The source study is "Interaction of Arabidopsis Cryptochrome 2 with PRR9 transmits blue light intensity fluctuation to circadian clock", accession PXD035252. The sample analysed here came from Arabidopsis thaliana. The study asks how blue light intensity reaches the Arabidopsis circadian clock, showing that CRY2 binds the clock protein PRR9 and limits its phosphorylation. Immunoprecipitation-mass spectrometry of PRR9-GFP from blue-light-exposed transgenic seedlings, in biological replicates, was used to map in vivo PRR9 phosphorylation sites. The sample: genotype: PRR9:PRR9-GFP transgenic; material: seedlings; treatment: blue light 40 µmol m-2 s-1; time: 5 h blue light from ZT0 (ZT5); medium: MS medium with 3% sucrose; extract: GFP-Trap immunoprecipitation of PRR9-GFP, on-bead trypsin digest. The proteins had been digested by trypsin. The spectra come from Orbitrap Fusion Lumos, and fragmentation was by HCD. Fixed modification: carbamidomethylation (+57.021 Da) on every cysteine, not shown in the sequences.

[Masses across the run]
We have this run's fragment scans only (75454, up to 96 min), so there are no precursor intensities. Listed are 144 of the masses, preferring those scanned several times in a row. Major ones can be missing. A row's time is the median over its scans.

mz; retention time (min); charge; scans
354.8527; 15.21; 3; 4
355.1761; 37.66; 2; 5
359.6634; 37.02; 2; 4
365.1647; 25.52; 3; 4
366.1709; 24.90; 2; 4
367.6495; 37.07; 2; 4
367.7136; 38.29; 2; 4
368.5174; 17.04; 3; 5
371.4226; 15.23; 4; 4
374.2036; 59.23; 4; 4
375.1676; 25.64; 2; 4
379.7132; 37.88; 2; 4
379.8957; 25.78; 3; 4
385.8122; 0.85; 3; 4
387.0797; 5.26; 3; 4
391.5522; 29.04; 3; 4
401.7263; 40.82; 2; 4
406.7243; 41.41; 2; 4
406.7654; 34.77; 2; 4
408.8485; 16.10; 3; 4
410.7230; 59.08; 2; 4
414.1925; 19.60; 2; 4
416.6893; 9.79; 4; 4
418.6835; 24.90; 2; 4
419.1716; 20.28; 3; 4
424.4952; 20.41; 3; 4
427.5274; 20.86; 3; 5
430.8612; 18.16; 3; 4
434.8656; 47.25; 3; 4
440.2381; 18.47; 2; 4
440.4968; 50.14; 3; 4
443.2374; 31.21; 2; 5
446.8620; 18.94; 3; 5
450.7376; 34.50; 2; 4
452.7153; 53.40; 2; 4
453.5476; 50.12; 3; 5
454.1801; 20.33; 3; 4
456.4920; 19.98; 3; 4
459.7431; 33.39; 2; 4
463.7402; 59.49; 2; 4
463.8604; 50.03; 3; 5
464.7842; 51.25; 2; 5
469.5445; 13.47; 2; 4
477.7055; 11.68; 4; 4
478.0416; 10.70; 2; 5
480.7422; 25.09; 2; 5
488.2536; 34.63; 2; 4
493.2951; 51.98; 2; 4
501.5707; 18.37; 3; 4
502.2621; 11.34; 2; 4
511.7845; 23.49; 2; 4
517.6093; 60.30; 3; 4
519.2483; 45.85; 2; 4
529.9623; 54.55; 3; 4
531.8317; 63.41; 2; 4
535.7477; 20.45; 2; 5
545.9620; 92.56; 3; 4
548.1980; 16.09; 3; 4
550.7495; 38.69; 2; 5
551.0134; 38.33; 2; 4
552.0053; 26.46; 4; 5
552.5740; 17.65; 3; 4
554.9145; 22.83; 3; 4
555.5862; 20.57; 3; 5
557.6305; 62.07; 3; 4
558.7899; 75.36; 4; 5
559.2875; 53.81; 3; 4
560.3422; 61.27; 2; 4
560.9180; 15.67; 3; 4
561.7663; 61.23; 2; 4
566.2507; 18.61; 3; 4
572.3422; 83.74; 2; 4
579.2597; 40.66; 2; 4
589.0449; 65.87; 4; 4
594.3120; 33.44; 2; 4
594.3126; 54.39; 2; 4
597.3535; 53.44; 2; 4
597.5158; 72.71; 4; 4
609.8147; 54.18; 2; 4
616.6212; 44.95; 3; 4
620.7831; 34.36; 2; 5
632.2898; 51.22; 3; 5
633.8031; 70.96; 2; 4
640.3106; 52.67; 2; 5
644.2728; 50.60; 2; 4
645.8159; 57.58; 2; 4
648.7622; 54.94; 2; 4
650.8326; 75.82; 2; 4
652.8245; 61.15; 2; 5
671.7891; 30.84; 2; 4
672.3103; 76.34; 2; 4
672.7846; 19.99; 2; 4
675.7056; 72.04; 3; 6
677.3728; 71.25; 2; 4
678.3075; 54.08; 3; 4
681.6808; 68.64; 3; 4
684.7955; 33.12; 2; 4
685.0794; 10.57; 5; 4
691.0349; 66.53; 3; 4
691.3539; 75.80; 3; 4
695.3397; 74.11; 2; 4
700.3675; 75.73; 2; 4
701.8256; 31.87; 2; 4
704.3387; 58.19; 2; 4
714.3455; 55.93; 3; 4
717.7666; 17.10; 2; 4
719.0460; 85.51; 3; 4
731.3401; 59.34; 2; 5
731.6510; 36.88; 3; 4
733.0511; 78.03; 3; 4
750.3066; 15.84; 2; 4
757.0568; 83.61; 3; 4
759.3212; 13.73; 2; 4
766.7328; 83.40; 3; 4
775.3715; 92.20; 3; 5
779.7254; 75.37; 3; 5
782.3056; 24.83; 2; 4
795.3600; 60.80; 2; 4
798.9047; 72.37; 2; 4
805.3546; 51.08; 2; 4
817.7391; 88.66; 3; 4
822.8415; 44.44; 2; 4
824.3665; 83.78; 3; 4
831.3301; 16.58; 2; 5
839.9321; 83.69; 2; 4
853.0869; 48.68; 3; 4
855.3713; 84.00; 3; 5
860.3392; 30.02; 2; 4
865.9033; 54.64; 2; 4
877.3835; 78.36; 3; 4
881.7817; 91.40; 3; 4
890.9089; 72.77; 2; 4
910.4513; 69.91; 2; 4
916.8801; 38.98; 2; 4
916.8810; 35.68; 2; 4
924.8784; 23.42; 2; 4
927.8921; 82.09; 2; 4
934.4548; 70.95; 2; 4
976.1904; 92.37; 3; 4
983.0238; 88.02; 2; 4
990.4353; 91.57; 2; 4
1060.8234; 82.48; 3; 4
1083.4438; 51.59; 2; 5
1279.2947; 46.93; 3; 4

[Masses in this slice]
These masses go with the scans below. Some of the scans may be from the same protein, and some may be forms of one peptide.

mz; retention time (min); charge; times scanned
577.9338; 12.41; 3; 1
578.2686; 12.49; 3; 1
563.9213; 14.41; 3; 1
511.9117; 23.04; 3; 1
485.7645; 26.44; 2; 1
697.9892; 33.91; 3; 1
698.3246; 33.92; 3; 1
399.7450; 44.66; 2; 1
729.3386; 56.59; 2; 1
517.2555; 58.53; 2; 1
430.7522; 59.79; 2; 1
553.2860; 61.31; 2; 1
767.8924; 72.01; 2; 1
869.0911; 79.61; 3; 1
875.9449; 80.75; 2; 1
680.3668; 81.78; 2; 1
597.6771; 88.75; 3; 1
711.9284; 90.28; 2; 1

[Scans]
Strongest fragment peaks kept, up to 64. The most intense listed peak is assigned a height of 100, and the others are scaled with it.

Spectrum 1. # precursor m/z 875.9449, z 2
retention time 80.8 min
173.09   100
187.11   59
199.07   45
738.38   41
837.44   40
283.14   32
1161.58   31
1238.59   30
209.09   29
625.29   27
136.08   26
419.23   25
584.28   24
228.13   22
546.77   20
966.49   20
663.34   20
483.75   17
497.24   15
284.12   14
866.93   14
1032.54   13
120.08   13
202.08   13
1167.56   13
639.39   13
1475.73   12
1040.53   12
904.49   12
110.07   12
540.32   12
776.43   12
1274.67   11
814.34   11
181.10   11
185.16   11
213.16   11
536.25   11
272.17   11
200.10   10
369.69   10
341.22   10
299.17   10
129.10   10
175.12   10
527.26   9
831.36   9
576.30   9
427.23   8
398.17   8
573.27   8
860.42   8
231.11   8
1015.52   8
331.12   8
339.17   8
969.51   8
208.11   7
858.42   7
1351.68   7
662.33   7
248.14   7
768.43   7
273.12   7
Annotated peaks: y1 +R at 175.12 | y5 at 576.30 | y6 +S at 663.34 | y7 +L at 776.43 | y8 +Q at 904.49 | y9 +Q at 1032.54 | y10 +E at 1161.58 | y11 +I at 1274.67 | y13 +SN at 1475.73 | y13 2+ at 738.38 | y9-NH3 at 1015.52 | b5-NH3 at 573.27 | a2 at 248.14 | prec-H2O 2+ at 866.93 | imm. F at 120.08
Call: QFSNIEQQLSSVTNR (prob. 0.90)

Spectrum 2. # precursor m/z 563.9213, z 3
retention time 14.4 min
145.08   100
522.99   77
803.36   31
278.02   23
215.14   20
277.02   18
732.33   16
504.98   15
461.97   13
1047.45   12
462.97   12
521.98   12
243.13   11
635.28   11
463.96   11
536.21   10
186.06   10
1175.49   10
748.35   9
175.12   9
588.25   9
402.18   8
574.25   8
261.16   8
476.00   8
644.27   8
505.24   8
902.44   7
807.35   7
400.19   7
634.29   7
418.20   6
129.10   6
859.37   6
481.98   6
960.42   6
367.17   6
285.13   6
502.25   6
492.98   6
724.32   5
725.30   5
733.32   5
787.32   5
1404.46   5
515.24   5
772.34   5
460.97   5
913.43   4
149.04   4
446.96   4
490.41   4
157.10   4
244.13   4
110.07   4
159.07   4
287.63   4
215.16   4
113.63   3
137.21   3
Annotated peaks: y2 +NK at 261.16 | y4 +CD at 536.21 | y5 +V at 635.28 | y6 +H at 772.34 | y7 +S at 859.37 | y8 +T at 960.42 | y9 +S at 1047.45 | y11 +GA at 1175.49 | y11 2+ at 588.25 | y14 2+ +GSQ at 724.32 | b2 +IE at 243.13 | b5 +GSQ at 515.24 | y1-H2O at 129.10 | y2-NH3 at 244.13 | a2 at 215.14 | imm. H at 110.07
Call: IEGSQGASTSHVCDNK (prob. 0.99)

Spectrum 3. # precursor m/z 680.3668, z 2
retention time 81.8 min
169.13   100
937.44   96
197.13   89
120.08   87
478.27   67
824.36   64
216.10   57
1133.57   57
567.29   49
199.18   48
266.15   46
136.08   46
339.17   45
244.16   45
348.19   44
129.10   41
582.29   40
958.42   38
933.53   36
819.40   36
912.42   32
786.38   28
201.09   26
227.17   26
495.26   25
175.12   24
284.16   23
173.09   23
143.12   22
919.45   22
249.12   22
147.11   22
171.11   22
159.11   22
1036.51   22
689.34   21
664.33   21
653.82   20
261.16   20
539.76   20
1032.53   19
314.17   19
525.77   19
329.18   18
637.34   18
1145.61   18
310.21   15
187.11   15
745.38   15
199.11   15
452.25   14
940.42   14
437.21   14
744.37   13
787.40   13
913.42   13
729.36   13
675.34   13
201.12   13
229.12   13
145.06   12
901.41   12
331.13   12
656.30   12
Annotated peaks: y1 +K at 147.11 | y4 +PSF at 478.27 | y6 +GE at 664.33 | y7 +C at 824.36 | y8 +I at 937.44 | y9 +V at 1036.51 | y10 +P at 1133.57 | y10 2+ at 567.29 | b2 +LL at 227.17 | y1-H2O at 129.10 | a2 at 199.18 | internal LPV at 310.21 | internal PVICGE at 656.30 | imm. F at 120.08
Call: LLPVICGEPSFK (prob. 0.90)

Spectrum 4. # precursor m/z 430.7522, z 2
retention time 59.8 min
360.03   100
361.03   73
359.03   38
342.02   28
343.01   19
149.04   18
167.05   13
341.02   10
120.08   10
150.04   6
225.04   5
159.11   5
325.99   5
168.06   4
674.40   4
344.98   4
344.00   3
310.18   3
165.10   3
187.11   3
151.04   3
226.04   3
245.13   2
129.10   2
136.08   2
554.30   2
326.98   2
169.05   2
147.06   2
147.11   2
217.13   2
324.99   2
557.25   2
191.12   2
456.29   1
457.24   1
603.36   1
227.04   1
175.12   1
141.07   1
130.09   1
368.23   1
Annotated peaks: y1 +R at 175.12 | y4 +APL at 456.29 | y5 +F at 603.36 | y6 +A at 674.40 | b2 +SV at 187.11 | y3-NH3 at 368.23 | a2 at 159.11 | imm. F at 120.08
Call: SVAFAPLR (prob. 0.90)

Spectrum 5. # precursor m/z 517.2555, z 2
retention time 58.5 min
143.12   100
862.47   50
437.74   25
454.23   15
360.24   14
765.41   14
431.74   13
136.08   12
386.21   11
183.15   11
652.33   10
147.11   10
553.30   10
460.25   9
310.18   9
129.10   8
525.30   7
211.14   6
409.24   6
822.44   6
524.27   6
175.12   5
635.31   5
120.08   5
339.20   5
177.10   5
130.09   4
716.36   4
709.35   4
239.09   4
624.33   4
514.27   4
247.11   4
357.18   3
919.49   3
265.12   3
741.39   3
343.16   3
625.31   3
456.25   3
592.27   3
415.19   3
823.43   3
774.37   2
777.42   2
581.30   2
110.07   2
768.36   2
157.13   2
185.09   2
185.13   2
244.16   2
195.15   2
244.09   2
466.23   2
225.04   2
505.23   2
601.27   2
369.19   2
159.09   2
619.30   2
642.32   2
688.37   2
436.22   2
Annotated peaks: y1 +K at 147.11 | y2 +Y at 310.18 | y4 +FG at 514.27 | y5 +Q at 642.32 | y6 +V at 741.39 | y1-H2O at 129.10 | y1-NH3 at 130.09 | a2 at 265.12 | imm. F at 120.08 | imm. Y at 136.08
Call: EYVQFGYK (prob. 0.75)

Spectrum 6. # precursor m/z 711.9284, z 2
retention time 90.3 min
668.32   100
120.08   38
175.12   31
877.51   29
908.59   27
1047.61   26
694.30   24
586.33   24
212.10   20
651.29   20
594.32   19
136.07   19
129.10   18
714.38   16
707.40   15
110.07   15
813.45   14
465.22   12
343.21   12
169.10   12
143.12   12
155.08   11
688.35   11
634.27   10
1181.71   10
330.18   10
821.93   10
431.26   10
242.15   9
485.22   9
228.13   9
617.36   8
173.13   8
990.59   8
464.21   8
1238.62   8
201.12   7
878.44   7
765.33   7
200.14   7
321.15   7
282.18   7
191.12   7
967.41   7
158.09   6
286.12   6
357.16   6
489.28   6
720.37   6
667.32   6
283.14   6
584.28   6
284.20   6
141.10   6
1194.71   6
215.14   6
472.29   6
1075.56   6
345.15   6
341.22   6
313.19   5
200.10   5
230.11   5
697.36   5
Annotated peaks: y1 +R at 175.12 | y4 +PSL at 472.29 | y8 at 908.59 | y11 +AAM at 1181.71 | b2 +IQ at 242.15 | b3 +A at 313.19 | y1-NH3 at 158.09 | y6-NH3 2+ at 341.22
Call: IQAAMPILLPSLR (prob. 0.90)
Probable second peptide in the scan: ASAFGLGLIYGNIK/2 at m/z 712.40, with b3 at 230.11 | y4 at 431.26 | y5 at 594.32 | y6 at 707.40 | y8 at 877.51 | y9 at 990.59 | y10 at 1047.61

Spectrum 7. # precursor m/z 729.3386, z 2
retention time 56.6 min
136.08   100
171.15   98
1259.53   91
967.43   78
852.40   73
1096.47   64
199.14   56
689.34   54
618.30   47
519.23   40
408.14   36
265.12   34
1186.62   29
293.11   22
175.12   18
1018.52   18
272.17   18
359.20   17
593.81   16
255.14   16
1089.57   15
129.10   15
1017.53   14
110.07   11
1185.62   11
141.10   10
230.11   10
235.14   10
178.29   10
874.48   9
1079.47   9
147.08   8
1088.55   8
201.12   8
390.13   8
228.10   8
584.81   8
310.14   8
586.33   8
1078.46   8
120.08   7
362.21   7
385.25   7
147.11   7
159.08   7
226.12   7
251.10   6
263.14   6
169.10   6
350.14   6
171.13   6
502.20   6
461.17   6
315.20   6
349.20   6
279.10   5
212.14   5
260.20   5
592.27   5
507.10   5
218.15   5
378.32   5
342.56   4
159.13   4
Annotated peaks: y1 +R at 175.12 | y2 +P at 272.17 | y3 +S at 359.20 | y4 +C at 519.23 | y5 +V at 618.30 | y6 +A at 689.34 | y7 +Y at 852.40 | y8 +D at 967.43 | y9 +E at 1096.47 | y10 +Y at 1259.53 | b2 +VV at 199.14 | b3 +Y at 362.21 | y2-NH3 at 255.14 | y4-NH3 at 502.20 | y9-H2O at 1078.46 | a2 at 171.15 | internal VY-CO at 235.14 | internal DY-CO at 251.10 | internal VY at 263.14 | internal YE-CO at 265.12 | internal DY at 279.10 | internal YE at 293.11 | internal DYA at 350.14 | internal YED-H2O at 390.13 | internal YED at 408.14 | imm. Y at 136.08 | y9-H2O isotope at 1079.47
Call: VVYEDYAVCSPR (prob. 0.99)
Probable second peptide in the scan: SALPAGSTSVSNPLR/2 at m/z 728.89, with b2 at 159.08 | y3 at 385.25 | y5 at 586.33 | y10 at 1017.53 | y12 at 1185.62

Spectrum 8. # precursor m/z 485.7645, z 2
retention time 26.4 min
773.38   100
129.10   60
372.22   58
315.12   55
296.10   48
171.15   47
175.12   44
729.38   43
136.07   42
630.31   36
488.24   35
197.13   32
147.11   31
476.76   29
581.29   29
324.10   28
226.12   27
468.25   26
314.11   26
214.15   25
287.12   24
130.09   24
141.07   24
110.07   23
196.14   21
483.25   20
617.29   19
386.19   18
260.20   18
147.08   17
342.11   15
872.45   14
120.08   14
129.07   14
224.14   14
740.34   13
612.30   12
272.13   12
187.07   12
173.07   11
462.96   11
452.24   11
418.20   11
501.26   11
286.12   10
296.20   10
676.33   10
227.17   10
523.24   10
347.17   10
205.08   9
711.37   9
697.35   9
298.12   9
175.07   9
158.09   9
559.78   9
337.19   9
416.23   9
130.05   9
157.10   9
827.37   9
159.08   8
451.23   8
Annotated peaks: y1 +K at 147.11 | y3 +PQ at 372.22 | y4 +E at 501.26 | y5 +E at 630.31 | y6 +V at 729.38 | y1-H2O at 129.10 | y1-NH3 at 130.09 | y4-H2O at 483.25 | y5-H2O at 612.30 | y6-H2O at 711.37 | b2-H2O at 224.14 | b5-H2O at 581.29 | a2 at 214.15 | prec-H2O 2+ at 476.76
Call: QLVEEPQK (prob. 0.99)
Probable second peptide in the scan: VVGVEPSER/2 at m/z 486.26, with y1 at 175.12 | y4 at 488.24 | y5 at 617.29 | y7 at 773.38 | y8 at 872.45

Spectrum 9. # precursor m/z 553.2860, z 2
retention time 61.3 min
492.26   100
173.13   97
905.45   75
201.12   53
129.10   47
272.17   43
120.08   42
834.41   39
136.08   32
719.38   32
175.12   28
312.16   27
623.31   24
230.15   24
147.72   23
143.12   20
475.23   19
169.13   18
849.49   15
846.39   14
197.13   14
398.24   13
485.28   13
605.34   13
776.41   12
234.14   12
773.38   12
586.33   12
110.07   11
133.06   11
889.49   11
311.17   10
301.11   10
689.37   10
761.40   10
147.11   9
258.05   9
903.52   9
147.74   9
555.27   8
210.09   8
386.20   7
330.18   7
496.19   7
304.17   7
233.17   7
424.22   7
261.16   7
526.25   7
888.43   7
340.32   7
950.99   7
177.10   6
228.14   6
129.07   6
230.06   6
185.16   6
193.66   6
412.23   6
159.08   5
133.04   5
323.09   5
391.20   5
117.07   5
Annotated peaks: y1 +R at 175.12 | y4 +PGY at 492.26 | y5 +I at 605.34 | y6 +N at 719.38 | y7 +D at 834.41 | y8 +A at 905.45 | b2 +SL at 201.12 | y4-NH3 at 475.23 | a2 at 173.13 | internal NI at 228.14 | internal ADN at 301.11 | imm. Y at 136.08
Call: SLADNIPGYR (prob. 0.99)

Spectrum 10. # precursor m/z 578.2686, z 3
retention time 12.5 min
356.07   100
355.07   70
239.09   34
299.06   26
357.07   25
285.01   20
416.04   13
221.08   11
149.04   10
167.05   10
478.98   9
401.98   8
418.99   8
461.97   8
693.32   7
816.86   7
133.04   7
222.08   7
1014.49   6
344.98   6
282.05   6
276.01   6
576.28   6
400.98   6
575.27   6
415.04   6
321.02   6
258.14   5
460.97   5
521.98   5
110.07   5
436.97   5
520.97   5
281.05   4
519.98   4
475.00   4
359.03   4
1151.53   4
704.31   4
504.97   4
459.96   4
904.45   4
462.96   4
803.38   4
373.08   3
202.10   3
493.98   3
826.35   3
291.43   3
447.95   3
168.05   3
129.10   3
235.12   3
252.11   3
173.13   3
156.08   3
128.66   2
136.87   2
Annotated peaks: y5 at 575.27 | y6 +E at 704.31 | y7 +V at 803.38 | y10 +GPG at 1014.49 | y11 +H at 1151.53 | y11 2+ at 576.28 | y13 2+ +PH at 693.32 | y15 2+ +SC at 816.86 | y1-H2O at 129.10 | y2-NH3 at 258.14 | imm. H at 110.07 | imm. C(cam) at 133.04
Call: VSCPHHGPGVEGENQK picked at isotope +1 (prob. 0.90)

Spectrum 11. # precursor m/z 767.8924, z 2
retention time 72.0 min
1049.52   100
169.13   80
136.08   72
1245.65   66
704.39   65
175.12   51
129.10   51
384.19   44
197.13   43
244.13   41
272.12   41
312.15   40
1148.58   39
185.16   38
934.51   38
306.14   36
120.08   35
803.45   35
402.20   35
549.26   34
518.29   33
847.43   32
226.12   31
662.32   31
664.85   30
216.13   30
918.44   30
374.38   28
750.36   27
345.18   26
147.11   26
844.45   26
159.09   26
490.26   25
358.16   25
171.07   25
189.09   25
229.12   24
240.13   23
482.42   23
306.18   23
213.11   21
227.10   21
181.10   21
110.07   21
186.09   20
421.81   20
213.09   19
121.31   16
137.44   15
Annotated peaks: y1 +K at 147.11 | y5 at 518.29 | y7 +SV at 704.39 | y8 +V at 803.45 | y9 +M at 934.51 | y10 +D at 1049.52 | y11 +V at 1148.58 | y12 +P at 1245.65 | b2 +TS at 189.09 | y1-H2O at 129.10 | y13-H2O 2+ at 664.85 | b2-H2O at 171.07 | b3-H2O at 272.12 | internal SVG-H2O at 226.12 | internal SVG at 244.13 | internal PVD at 312.15
Call: TSTPVDMVSVGNSLK (prob. 0.99)

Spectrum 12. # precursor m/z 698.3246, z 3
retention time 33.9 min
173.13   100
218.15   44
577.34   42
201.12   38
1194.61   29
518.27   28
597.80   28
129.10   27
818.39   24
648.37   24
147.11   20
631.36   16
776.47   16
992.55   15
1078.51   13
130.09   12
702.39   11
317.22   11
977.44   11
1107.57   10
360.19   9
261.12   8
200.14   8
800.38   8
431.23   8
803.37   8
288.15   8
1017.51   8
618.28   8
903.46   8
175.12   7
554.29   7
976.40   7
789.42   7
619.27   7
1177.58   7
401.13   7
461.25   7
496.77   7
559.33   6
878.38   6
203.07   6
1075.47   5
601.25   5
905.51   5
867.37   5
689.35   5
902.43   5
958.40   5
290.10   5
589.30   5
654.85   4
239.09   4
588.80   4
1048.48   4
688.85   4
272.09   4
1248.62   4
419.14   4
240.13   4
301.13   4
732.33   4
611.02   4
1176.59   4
Annotated peaks: y1 +R at 175.12 | y5 at 461.25 | y6 +G at 518.27 | y7 +I at 631.36 | y8 +A at 702.39 | y9 +S at 789.42 | y10 +N at 903.46 | y11 +N at 1017.51 | b2 +YH at 301.13 | b9 at 976.40 | b10 +V at 1075.47 | b9-H2O at 958.40
Call: YHAANCTSAVNNSAIGGASAR picked at isotope +1 (prob. 0.90)

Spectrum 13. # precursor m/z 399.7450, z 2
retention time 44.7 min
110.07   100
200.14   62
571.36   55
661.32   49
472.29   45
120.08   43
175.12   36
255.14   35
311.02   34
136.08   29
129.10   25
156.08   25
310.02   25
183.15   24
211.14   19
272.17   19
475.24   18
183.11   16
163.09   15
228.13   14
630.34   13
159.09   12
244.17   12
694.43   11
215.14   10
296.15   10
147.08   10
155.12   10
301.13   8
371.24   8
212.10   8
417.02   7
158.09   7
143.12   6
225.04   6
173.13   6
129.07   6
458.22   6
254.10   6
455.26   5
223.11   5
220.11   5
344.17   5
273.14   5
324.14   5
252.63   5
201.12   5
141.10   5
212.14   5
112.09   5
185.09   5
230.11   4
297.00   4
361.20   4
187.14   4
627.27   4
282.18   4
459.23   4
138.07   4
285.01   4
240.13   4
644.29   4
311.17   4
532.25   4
Annotated peaks: y1 +R at 175.12 | y2 +P at 272.17 | y3 +V at 371.24 | y4 +T at 472.29 | y5 +V at 571.36 | b2 +NL at 228.13 | y1-NH3 at 158.09 | y2-NH3 at 255.14 | y4-NH3 at 455.26 | a2 at 200.14 | imm. R-NH3 at 112.09
Call: NLVTVPR (prob. 0.98)

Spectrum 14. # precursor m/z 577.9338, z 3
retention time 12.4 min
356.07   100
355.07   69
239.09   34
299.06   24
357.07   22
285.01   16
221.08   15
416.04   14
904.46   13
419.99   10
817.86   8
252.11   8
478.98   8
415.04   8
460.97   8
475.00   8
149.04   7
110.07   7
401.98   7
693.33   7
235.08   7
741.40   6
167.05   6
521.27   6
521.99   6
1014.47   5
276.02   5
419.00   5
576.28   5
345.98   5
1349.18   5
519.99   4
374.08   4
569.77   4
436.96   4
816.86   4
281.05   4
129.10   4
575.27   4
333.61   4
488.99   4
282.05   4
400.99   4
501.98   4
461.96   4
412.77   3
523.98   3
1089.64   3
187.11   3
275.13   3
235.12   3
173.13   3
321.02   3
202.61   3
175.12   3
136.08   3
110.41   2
Annotated peaks: y5 at 575.27 | y10 at 1014.47 | y11 2+ +H at 576.28 | y13 2+ +PH at 693.33 | y15 2+ +SC at 816.86 | b2 +VS at 187.11 | y1-H2O at 129.10 | imm. H at 110.07
Call: VSCPHHGPGVEGENQK (prob. 0.85)

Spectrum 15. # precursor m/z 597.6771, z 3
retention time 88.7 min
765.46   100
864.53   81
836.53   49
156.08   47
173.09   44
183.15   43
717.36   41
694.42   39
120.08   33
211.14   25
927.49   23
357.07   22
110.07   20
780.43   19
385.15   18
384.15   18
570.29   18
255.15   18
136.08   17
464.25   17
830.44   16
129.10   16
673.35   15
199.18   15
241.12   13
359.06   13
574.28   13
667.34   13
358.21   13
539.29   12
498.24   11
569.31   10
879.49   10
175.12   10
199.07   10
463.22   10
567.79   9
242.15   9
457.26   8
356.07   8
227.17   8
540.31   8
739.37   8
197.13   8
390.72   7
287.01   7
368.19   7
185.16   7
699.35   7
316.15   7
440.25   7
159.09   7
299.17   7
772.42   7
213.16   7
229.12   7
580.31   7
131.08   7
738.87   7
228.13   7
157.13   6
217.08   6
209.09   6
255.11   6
Annotated peaks: y1 +H at 156.08 | y2 +V at 255.15 | y5 +SEV at 570.29 | y6 +F at 717.36 | y7 +L at 830.44 | y8 +P at 927.49 | y8 2+ at 464.25 | b2 +LL at 227.17 | b6 at 694.42 | b7 +A at 765.46 | b8 +V at 864.53 | y6-H2O at 699.35 | a2 at 199.18 | a8 at 836.53 | internal PL-CO at 183.15 | internal LV-CO at 185.16 | internal VP at 197.13 | internal SE-H2O at 199.07 | internal PL at 211.14 | internal LV at 213.16 | internal SE at 217.08 | internal EV at 229.12 | internal SEV at 316.15 | internal PLF at 358.21 | internal FSEV at 463.22 | internal PLFSE at 574.28 | internal PLFSEV at 673.35 | imm. H at 110.07 | imm. F at 120.08
Call: LLVRPDAVPLFSEVVH (prob. 0.99)

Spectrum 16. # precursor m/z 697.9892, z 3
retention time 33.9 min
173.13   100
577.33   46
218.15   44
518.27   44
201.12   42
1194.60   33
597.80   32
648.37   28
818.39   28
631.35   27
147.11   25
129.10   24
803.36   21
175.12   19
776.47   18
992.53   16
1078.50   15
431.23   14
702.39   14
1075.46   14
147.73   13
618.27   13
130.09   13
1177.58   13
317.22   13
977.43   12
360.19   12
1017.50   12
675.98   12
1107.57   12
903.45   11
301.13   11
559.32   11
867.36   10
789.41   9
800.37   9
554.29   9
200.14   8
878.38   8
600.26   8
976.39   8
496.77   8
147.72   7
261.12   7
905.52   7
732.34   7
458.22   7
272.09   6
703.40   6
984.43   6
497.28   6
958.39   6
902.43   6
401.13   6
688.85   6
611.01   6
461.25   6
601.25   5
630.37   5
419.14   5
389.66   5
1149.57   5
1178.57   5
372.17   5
Annotated peaks: y1 +R at 175.12 | y5 at 461.25 | y6 +G at 518.27 | y7 +I at 631.35 | y8 +A at 702.39 | y9 +S at 789.41 | y10 +N at 903.45 | y11 +N at 1017.50 | b2 +YH at 301.13 | b3 +A at 372.17 | b9 at 976.39 | b10 +V at 1075.46 | b9-H2O at 958.39
Call: YHAANCTSAVNNSAIGGASAR (prob. 0.99)

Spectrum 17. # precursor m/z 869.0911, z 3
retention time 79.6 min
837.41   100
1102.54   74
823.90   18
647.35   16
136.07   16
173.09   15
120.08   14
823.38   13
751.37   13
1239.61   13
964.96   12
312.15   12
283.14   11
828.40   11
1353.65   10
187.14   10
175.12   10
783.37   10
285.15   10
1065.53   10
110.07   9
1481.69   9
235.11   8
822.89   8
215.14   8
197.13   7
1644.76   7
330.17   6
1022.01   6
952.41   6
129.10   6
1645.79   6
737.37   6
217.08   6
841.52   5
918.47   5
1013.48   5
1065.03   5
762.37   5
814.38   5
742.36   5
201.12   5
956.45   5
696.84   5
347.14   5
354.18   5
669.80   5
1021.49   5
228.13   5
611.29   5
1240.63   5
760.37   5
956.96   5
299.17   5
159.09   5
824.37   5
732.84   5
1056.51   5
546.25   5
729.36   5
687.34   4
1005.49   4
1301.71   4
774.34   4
Annotated peaks: y1 +R at 175.12 | y6 at 647.35 | y7 +D at 762.37 | y9 +GV at 918.47 | y10 +S at 1005.49 | y11 +P at 1102.54 | y12 +H at 1239.61 | y13 +N at 1353.65 | y14 +Q at 1481.69 | y15 +Y at 1644.76 | y15 2+ at 822.89 | y18 2+ +GNI at 964.96 | y19 2+ +L at 1021.49 | b2 +IT at 215.14 | b3 +D at 330.17 | y14-NH3 2+ at 732.84 | y15-NH3 2+ at 814.38 | y18-NH3 2+ at 956.45 | y20-NH3 2+ at 1056.51 | b2-H2O at 197.13 | b3-H2O at 312.15 | b5-H2O at 546.25 | a2 at 187.14 | internal SL at 201.12 | internal TD at 217.08 | internal NI at 228.13 | internal FS at 235.11 | internal LGN at 285.15 | imm. H at 110.07 | imm. F at 120.08 | imm. Y at 136.07
Call: ITDFSLGNIYQNHPSGVDSSNIAR (prob. 0.99)

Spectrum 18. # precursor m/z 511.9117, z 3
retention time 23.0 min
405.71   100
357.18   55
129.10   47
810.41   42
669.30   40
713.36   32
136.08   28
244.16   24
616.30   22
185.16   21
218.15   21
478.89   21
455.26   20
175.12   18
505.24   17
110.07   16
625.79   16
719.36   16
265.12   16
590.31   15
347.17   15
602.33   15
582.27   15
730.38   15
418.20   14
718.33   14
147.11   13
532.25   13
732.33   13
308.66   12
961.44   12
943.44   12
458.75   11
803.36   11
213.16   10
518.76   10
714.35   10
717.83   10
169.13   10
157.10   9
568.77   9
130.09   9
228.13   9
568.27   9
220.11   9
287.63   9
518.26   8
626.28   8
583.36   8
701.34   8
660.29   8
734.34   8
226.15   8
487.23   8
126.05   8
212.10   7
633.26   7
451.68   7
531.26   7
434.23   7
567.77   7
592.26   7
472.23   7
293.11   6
Annotated peaks: y1 +K at 147.11 | y2 +A at 218.15 | y6 at 590.31 | y7 +E at 719.36 | y9 +SH at 943.44 | y9 2+ at 472.23 | y11 2+ +GY at 582.27 | y12 2+ +S at 625.79 | y13 2+ +S at 669.30 | y14 2+ +P at 717.83 | y14 3+ at 478.89 | y1-H2O at 129.10 | y1-NH3 at 130.09 | y7-H2O at 701.34 | b7-H2O at 660.29 | a2 at 169.13 | imm. H at 110.07 | imm. Y at 136.08 | y14 2+ isotope at 718.33
Call: VPSSGYSHEGVSEAK (prob. 0.99)

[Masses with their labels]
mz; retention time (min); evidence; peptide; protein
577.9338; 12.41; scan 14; VSCPHHGPGVEGENQK; MED12
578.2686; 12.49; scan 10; VSCPHHGPGVEGENQK picked at isotope +1; MED12
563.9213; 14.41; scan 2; IEGSQGASTSHVCDNK; MED12
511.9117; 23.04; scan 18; VPSSGYSHEGVSEAK; MED12
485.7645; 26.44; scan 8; QLVEEPQK; MED12
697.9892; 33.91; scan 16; YHAANCTSAVNNSAIGGASAR; MED12
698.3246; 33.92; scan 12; YHAANCTSAVNNSAIGGASAR picked at isotope +1; MED12
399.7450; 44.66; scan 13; NLVTVPR; MED12
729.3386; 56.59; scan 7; VVYEDYAVCSPR; MED12
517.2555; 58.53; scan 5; EYVQFGYK (uncertain); MED12, if the peptide is right
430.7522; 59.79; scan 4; SVAFAPLR; MED12
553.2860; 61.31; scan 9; SLADNIPGYR; MED12
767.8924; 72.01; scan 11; TSTPVDMVSVGNSLK; MED12
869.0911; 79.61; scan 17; ITDFSLGNIYQNHPSGVDSSNIAR; MED12
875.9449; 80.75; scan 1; QFSNIEQQLSSVTNR; MED12
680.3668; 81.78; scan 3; LLPVICGEPSFK; MED12
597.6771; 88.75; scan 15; LLVRPDAVPLFSEVVH; MED12
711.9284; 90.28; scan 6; IQAAMPILLPSLR; MED12

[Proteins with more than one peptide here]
- Scans 1, 2, 3, 4, 6, 7, 8, 9, 10, 11, 12, 13, 14, 15, 16, 17 and 18: 15 peptides of Mediator of RNA polymerase II transcription subunit 12 (MED12, H3K2Y6). These scans cover residues 4-24, 184-193, 936-967, 974-988, 1008-1015, 1084-1090, 1311-1334, 1614-1621, 1634-1648, 1732-1747, 1891-1905, 1974-1985, 2003-2014 and 2100-2112 of its 2235 residues. Scan 5 may belong here too.